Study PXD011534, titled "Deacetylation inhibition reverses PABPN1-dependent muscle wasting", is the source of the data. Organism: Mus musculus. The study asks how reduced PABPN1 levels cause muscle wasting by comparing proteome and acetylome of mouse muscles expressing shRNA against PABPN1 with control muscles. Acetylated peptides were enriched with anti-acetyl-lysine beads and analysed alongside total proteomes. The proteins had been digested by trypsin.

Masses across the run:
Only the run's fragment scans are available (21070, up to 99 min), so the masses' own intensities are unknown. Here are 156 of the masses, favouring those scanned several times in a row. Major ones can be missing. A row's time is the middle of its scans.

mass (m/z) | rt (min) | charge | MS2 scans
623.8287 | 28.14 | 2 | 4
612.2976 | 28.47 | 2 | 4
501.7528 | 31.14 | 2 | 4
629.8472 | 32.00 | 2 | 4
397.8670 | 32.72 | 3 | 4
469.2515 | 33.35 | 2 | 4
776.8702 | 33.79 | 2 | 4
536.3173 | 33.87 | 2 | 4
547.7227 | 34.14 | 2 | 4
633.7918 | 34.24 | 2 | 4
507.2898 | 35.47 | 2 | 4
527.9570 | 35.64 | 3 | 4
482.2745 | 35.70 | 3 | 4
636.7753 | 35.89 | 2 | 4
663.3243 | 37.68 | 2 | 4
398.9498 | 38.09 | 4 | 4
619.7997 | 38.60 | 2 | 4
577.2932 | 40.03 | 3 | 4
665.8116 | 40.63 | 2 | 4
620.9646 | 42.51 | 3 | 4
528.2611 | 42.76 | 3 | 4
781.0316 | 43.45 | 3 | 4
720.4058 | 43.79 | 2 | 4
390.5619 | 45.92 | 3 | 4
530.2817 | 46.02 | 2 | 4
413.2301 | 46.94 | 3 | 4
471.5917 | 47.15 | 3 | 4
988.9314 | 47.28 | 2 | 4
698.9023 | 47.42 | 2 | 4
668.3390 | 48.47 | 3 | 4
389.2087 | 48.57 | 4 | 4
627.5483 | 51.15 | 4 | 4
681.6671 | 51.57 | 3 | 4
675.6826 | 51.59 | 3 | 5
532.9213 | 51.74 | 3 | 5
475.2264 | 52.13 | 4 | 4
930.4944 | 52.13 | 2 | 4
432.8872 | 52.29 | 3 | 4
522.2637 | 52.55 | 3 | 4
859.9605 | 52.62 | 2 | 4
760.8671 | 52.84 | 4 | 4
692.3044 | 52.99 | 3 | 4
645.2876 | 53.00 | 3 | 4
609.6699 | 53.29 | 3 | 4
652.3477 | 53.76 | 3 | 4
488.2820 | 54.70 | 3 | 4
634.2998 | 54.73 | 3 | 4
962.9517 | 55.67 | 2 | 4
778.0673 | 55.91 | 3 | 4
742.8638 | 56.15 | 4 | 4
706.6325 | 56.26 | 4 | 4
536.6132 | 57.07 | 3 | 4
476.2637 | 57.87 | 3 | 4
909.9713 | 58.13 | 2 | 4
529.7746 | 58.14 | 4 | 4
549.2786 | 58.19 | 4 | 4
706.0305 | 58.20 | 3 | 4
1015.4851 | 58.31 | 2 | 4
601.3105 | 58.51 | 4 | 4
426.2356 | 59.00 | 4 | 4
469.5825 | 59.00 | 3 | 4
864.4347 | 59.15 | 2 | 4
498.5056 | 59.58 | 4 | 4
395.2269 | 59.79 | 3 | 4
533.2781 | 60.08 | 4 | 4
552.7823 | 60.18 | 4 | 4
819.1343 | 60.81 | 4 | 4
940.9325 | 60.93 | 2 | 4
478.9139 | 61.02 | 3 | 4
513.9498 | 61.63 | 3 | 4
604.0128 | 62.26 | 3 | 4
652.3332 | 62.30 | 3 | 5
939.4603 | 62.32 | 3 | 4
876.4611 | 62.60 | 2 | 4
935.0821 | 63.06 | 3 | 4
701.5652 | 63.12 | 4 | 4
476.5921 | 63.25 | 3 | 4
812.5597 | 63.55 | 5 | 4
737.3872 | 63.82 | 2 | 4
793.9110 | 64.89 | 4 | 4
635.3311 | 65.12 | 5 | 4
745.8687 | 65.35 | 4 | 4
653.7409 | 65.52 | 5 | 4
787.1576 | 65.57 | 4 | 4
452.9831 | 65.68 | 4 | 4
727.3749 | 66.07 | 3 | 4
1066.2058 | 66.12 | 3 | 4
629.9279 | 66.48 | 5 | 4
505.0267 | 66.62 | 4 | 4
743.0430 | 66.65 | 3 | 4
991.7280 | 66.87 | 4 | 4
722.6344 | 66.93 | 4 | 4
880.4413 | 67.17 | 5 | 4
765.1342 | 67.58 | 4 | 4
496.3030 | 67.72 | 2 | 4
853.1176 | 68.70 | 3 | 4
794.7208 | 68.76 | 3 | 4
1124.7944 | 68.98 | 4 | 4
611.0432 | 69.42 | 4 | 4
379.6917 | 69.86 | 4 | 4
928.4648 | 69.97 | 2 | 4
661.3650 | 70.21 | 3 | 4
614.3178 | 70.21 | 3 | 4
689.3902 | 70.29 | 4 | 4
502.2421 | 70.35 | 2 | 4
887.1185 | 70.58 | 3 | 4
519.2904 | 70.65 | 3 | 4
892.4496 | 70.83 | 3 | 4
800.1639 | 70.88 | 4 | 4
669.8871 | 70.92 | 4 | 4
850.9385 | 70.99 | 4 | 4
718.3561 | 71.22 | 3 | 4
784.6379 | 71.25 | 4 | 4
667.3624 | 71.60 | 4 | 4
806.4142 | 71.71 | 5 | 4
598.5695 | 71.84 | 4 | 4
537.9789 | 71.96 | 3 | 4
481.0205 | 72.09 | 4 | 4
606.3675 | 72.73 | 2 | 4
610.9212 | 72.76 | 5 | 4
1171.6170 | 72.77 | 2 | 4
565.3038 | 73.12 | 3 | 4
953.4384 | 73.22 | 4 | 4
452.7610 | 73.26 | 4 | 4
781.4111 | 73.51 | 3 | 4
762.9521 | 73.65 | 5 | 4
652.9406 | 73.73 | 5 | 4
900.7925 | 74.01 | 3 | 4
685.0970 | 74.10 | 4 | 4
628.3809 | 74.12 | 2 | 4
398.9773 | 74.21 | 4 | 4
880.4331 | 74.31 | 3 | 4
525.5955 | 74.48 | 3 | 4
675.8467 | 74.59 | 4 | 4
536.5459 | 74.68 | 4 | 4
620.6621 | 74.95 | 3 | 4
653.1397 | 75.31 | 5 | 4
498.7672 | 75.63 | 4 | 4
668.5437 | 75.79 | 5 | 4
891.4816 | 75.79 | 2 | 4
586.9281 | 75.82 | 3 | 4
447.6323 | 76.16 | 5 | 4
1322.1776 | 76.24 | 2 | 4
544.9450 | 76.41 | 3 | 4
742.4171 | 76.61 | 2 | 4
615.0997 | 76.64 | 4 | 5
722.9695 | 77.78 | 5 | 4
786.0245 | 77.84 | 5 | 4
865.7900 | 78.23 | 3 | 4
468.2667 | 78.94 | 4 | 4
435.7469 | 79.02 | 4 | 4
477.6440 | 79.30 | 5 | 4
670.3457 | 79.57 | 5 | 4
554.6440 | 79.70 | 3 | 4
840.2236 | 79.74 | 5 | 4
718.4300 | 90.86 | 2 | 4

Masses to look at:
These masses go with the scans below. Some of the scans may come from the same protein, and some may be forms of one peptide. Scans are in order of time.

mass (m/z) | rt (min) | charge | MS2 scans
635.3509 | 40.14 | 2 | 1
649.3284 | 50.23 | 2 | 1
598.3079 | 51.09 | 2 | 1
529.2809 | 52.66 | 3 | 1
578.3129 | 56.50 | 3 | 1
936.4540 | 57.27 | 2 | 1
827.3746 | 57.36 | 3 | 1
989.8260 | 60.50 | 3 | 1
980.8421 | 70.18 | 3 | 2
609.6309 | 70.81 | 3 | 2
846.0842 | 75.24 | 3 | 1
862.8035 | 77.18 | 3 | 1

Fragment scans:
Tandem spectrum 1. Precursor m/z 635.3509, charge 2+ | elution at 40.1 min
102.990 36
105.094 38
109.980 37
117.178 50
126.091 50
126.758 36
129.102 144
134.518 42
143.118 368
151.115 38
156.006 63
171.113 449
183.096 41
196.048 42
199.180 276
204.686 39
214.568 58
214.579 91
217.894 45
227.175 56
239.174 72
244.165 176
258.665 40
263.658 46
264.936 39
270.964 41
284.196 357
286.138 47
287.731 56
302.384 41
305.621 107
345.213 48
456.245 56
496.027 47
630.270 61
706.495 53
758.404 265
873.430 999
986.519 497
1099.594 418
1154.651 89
Candidates:
1. AVLIDK[Acetyl]DQTPK	0.90
Peak labels:
102.990 36 n/a
105.094 38 n/a
109.980 37 n/a
117.178 50 n/a
126.091 50 imm K(ac)-NH3
126.758 36 n/a
129.102 144 y1-H2O
134.518 42 n/a
143.118 368 a2
151.115 38 n/a
156.006 63 n/a
171.113 449 b2
183.096 41 n/a
196.048 42 n/a
199.180 276 int LI-CO
204.686 39 n/a
214.568 58 n/a
214.579 91 n/a
217.894 45 n/a
227.175 56 int LI
239.174 72 n/a
244.165 176 y2
258.665 40 n/a
263.658 46 n/a
264.936 39 n/a
270.964 41 n/a
284.196 357 b3
286.138 47 y5-NH3^2
287.731 56 n/a
302.384 41 n/a
305.621 107 n/a
345.213 48 y3
456.245 56 y4-NH3
496.027 47 n/a
630.270 61 n/a
706.495 53 n/a
758.404 265 y6
873.430 999 y7
986.519 497 y8
1099.594 418 y9
1154.651 89 n/a

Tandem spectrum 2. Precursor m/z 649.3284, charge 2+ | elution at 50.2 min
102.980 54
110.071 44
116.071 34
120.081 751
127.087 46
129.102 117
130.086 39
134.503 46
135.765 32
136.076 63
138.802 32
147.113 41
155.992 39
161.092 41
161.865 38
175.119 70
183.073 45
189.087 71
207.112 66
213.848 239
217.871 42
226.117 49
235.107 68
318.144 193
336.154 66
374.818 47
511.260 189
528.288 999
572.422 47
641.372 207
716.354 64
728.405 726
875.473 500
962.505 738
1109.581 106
Candidates:
1. STFSFSLPQQR	0.99
Peak labels:
102.980 54 n/a
110.071 44 n/a
116.071 34 n/a
120.081 751 imm F
127.087 46 n/a
129.102 117 n/a
130.086 39 n/a
134.503 46 n/a
135.765 32 n/a
136.076 63 n/a
138.802 32 n/a
147.113 41 n/a
155.992 39 n/a
161.092 41 a2
161.865 38 n/a
175.119 70 y1
183.073 45 n/a
189.087 71 b2
207.112 66 int FS-CO
213.848 239 n/a
217.871 42 n/a
226.117 49 int PQ
235.107 68 int FS
318.144 193 b3-H2O
336.154 66 b3
374.818 47 n/a
511.260 189 y4-NH3
528.288 999 y4
572.422 47 n/a
641.372 207 y5
716.354 64 n/a
728.405 726 y6
875.473 500 y7
962.505 738 y8
1109.581 106 y9

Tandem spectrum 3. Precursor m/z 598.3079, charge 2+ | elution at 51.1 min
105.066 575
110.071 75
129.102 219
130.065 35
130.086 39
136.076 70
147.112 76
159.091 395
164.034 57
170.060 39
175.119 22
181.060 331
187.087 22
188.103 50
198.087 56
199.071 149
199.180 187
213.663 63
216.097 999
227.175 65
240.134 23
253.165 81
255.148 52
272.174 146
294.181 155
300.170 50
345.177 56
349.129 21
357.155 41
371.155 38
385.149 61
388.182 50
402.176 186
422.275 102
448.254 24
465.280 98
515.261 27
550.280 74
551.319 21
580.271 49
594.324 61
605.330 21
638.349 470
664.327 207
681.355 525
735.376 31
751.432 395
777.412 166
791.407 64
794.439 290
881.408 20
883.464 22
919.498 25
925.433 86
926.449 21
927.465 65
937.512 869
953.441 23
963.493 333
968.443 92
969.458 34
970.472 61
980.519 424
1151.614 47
Candidates:
1. SQWLSEK[Carbamyl]FK	0.90
Peak labels:
105.066 575 n/a
110.071 75 n/a
129.102 219 y1-H2O
130.065 35 n/a
130.086 39 y1-NH3
136.076 70 n/a
147.112 76 y1
159.091 395 imm W
164.034 57 n/a
170.060 39 n/a
175.119 22 n/a
181.060 331 n/a
187.087 22 n/a
188.103 50 a2
198.087 56 b2-H2O
199.071 149 b2-NH3
199.180 187 n/a
213.663 63 n/a
216.097 999 b2
227.175 65 n/a
240.134 23 n/a
253.165 81 n/a
255.148 52 n/a
272.174 146 int WL-CO
294.181 155 y2
300.170 50 int WL
345.177 56 n/a
349.129 21 n/a
357.155 41 n/a
371.155 38 n/a
385.149 61 b3-NH3
388.182 50 int SEK[Carbamyl]
402.176 186 b3
422.275 102 n/a
448.254 24 y3-NH3
465.280 98 y3
515.261 27 b4
550.280 74 n/a
551.319 21 n/a
580.271 49 n/a
594.324 61 y4
605.330 21 n/a
638.349 470 n/a
664.327 207 y5-NH3
681.355 525 y5
735.376 31 n/a
751.432 395 n/a
777.412 166 y6-NH3
791.407 64 n/a
794.439 290 y6
881.408 20 n/a
883.464 22 n/a
919.498 25 n/a
925.433 86 n/a
926.449 21 n/a
927.465 65 n/a
937.512 869 n/a
953.441 23 n/a
963.493 333 y7-NH3
968.443 92 n/a
969.458 34 n/a
970.472 61 n/a
980.519 424 y7
1151.614 47 n/a

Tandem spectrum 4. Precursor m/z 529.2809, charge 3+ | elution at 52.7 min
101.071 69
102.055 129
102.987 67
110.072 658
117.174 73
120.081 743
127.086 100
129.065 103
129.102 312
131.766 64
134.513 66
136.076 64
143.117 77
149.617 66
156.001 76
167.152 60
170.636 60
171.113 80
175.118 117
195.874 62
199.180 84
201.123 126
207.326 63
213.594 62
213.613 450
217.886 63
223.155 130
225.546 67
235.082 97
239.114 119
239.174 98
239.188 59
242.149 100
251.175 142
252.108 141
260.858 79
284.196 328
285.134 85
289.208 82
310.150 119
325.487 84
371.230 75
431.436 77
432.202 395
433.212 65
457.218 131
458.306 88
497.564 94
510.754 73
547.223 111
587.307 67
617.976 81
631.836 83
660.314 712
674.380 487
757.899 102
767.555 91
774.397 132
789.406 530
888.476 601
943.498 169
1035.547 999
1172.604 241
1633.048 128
Candidates:
1. AGIATHFVDSEK[Acetyl]LR	0.99
Peak labels:
101.071 69 a2
102.055 129 imm E
102.987 67 n/a
110.072 658 imm H
117.174 73 n/a
120.081 743 imm F
127.086 100 n/a
129.065 103 b2
129.102 312 n/a
131.766 64 n/a
134.513 66 n/a
136.076 64 n/a
143.117 77 imm K(ac)
149.617 66 n/a
156.001 76 n/a
167.152 60 n/a
170.636 60 n/a
171.113 80 int GI
175.118 117 y1
195.874 62 n/a
199.180 84 n/a
201.123 126 n/a
207.326 63 n/a
213.594 62 n/a
213.613 450 n/a
217.886 63 n/a
223.155 130 n/a
225.546 67 n/a
235.082 97 n/a
239.114 119 int TH
239.174 98 n/a
239.188 59 n/a
242.149 100 b3
251.175 142 n/a
252.108 141 n/a
260.858 79 n/a
284.196 328 int K[Acetyl]L
285.134 85 int HF
289.208 82 n/a
310.150 119 int ATH
325.487 84 n/a
371.230 75 n/a
431.436 77 n/a
432.202 395 n/a
433.212 65 n/a
457.218 131 int ATHF
458.306 88 y3
497.564 94 n/a
510.754 73 n/a
547.223 111 n/a
587.307 67 n/a
617.976 81 n/a
631.836 83 n/a
660.314 712 n/a
674.380 487 y5
757.899 102 y13^2
767.555 91 n/a
774.397 132 n/a
789.406 530 y6
888.476 601 y7
943.498 169 n/a
1035.547 999 y8
1172.604 241 y9
1633.048 128 n/a

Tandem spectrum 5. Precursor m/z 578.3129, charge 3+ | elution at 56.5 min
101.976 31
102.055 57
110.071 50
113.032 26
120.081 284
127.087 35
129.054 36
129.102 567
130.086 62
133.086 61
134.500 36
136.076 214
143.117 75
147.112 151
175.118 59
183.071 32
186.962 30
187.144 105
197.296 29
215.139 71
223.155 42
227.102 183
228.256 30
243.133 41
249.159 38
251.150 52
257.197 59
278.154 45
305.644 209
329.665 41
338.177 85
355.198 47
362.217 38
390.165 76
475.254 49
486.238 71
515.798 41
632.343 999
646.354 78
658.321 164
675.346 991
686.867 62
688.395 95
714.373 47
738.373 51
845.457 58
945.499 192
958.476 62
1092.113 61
Candidates:
1. KKPEYLEGLPEK[Acetyl]MK selected as M+1	0.55
Peak labels:
101.976 31 n/a
102.055 57 imm E
110.071 50 n/a
113.032 26 n/a
120.081 284 n/a
127.087 35 n/a
129.054 36 n/a
129.102 567 b2^2
130.086 62 y1-NH3
133.086 61 n/a
134.500 36 n/a
136.076 214 imm Y
143.117 75 imm K(ac)
147.112 151 y1
175.118 59 n/a
183.071 32 n/a
186.962 30 n/a
187.144 105 n/a
197.296 29 n/a
215.139 71 n/a
223.155 42 n/a
227.102 183 n/a
228.256 30 n/a
243.133 41 n/a
249.159 38 n/a
251.150 52 n/a
257.197 59 b2
278.154 45 y2
305.644 209 n/a
329.665 41 n/a
338.177 85 n/a
355.198 47 int KPE
362.217 38 n/a
390.165 76 int PEY
475.254 49 n/a
486.238 71 n/a
515.798 41 n/a
632.343 999 n/a
646.354 78 b5
658.321 164 n/a
675.346 991 n/a
686.867 62 n/a
688.395 95 n/a
714.373 47 n/a
738.373 51 y12^2
845.457 58 n/a
945.499 192 b8
958.476 62 n/a
1092.113 61 n/a

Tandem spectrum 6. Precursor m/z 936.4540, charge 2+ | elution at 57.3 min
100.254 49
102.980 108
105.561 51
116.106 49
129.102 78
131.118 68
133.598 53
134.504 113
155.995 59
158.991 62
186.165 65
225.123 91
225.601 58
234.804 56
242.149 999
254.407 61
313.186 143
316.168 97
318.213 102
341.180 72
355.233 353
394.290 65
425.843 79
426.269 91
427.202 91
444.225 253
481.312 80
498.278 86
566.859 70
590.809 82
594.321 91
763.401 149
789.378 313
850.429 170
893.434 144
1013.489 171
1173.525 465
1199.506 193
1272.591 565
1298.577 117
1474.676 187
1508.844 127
Candidates: none found

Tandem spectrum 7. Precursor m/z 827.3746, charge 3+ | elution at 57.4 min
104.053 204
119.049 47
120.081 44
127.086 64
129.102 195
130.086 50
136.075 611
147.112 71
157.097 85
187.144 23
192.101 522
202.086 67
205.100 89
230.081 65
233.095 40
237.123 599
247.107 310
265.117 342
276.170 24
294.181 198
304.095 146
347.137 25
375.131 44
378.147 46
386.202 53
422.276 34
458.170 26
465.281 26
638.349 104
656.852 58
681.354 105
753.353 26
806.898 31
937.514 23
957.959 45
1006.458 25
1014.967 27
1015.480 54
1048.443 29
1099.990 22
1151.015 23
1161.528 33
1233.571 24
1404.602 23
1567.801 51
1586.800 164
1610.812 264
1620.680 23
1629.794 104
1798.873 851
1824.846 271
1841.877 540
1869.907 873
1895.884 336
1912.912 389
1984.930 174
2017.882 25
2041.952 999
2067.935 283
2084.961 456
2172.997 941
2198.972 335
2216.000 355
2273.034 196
Candidates: no reliable match

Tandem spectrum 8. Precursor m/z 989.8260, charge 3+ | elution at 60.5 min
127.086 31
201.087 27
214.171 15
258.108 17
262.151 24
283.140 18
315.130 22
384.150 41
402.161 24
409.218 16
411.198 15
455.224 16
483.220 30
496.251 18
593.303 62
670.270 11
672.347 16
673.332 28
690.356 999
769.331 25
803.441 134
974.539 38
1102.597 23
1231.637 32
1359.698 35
Candidates: not identified

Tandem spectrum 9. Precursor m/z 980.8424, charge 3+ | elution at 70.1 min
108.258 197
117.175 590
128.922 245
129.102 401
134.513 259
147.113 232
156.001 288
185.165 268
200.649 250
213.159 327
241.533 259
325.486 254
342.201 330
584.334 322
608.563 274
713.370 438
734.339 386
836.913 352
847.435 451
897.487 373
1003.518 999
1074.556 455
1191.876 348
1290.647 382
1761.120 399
Candidates:
1. VLEEELLALK[Acetyl]SPSAEDVAGVLESYHAK selected as M+1	0.90
Peak labels:
108.258 197 n/a
117.175 590 n/a
128.922 245 n/a
129.102 401 y1-H2O
134.513 259 n/a
147.113 232 y1
156.001 288 n/a
185.165 268 a2
200.649 250 n/a
213.159 327 b2
241.533 259 n/a
325.486 254 n/a
342.201 330 b3
584.334 322 n/a
608.563 274 n/a
713.370 438 b6
734.339 386 y6
836.913 352 y16^2
847.435 451 y7
897.487 373 b8
1003.518 999 y9
1074.556 455 y10
1191.876 348 n/a
1290.647 382 y24-H2O^2
1761.120 399 n/a

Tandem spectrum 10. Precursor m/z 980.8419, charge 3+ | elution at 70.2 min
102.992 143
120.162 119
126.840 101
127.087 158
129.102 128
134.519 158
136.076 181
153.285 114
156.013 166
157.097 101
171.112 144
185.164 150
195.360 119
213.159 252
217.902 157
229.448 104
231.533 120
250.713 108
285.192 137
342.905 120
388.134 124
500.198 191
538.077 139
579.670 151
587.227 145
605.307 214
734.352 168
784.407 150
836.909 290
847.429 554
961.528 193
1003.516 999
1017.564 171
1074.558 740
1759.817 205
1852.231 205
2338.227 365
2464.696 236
Candidates:
1. VLEEELLALK[Acetyl]SPSAEDVAGVLESYHAK selected as M+1	0.90
Peak labels:
102.992 143 n/a
120.162 119 n/a
126.840 101 n/a
127.087 158 n/a
129.102 128 y1-H2O
134.519 158 n/a
136.076 181 imm Y
153.285 114 n/a
156.013 166 n/a
157.097 101 int GV
171.112 144 int VA
185.164 150 a2
195.360 119 n/a
213.159 252 b2
217.902 157 n/a
229.448 104 n/a
231.533 120 n/a
250.713 108 n/a
285.192 137 n/a
342.905 120 n/a
388.134 124 int EEE
500.198 191 int PSAED
538.077 139 n/a
579.670 151 n/a
587.227 145 n/a
605.307 214 y5
734.352 168 y6
784.407 150 n/a
836.909 290 y16^2
847.429 554 y7
961.528 193 n/a
1003.516 999 y9
1017.564 171 n/a
1074.558 740 y10
1759.817 205 n/a
1852.231 205 n/a
2338.227 365 n/a
2464.696 236 n/a

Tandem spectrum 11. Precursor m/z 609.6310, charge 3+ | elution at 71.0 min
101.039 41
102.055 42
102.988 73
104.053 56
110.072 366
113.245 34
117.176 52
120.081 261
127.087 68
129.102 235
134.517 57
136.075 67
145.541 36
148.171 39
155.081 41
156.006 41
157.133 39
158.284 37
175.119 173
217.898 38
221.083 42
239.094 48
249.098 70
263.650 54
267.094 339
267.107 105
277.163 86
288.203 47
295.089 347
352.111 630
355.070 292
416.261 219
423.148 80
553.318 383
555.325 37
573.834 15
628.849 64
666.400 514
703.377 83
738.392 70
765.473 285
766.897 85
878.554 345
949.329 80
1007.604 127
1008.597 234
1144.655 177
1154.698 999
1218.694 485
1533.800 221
Candidates: no peptide assigned

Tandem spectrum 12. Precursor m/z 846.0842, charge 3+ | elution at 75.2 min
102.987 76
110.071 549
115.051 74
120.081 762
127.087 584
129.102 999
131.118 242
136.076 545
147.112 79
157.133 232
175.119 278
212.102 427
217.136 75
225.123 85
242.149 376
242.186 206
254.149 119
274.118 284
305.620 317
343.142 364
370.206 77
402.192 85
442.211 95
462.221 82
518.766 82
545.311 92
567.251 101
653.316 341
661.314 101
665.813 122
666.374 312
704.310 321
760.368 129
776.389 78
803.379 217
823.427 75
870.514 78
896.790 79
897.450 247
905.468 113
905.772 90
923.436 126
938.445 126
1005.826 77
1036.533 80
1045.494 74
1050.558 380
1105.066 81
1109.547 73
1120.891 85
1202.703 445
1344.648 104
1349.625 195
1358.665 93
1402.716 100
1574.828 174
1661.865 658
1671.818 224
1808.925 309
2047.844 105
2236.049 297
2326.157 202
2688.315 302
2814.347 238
Candidates: unknown

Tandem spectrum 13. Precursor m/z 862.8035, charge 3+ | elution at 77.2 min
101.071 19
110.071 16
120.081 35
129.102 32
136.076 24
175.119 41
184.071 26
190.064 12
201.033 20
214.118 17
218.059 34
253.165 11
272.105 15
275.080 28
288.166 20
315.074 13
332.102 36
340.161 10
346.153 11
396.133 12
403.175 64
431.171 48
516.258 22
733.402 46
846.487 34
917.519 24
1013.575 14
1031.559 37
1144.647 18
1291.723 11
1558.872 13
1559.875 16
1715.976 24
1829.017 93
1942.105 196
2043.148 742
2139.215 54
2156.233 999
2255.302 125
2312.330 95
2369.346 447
Candidates:
1. GC[Carbamidomethyl]GGVITLNRPK[Acetyl]FLNALSLNMIR	0.99
Peak labels:
101.071 19 n/a
110.071 16 n/a
120.081 35 imm F
129.102 32 n/a
136.076 24 n/a
175.119 41 y1
184.071 26 n/a
190.064 12 a2
201.033 20 n/a
214.118 17 int GGV
218.059 34 b2
253.165 11 n/a
272.105 15 n/a
275.080 28 b3
288.166 20 n/a
315.074 13 n/a
332.102 36 b4
340.161 10 n/a
346.153 11 n/a
396.133 12 n/a
403.175 64 a5
431.171 48 b5
516.258 22 y4-NH3
733.402 46 y6
846.487 34 y7
917.519 24 y8
1013.575 14 n/a
1031.559 37 y9
1144.647 18 y10
1291.723 11 y11
1558.872 13 y13
1559.875 16 y13 iso1
1715.976 24 n/a
1829.017 93 y15
1942.105 196 y16
2043.148 742 y17
2139.215 54 y18-NH3
2156.233 999 y18
2255.302 125 y19
2312.330 95 y20
2369.346 447 y21

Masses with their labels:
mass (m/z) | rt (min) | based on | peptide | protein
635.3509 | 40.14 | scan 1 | AVLIDK[Acetyl]DQTPK | Hibch
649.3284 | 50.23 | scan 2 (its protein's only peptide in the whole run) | STFSFSLPQQR | Prr33 (rests on one peptide)
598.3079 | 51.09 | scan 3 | SQWLSEK[Carbamyl]FK | Gstm2 (or a close relative)
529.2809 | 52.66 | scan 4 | AGIATHFVDSEK[Acetyl]LR | Hibch
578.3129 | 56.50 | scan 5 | KKPEYLEGLPEK[Acetyl]MK selected as M+1 (uncertain) | Gstm2, if the peptide is right
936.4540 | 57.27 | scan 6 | unlabelled | -
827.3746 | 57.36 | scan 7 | unlabelled | -
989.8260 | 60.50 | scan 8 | unlabelled | -
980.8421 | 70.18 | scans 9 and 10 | VLEEELLALK[Acetyl]SPSAEDVAGVLESYHAK selected as M+1 | Hibch
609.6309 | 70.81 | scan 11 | unlabelled | -
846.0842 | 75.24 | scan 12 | unlabelled | -
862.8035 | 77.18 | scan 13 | GC[Carbamidomethyl]GGVITLNRPK[Acetyl]FLNALSLNMIR | Hibch

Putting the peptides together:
- Scans 1, 4, 9, 10 and 13: 4 peptides of 3-hydroxyisobutyryl-CoA hydrolase, mitochondrial (Hibch, Q8QZS1). These scans cover residues 43-65, 209-249 and 347-357 of its 385 residues.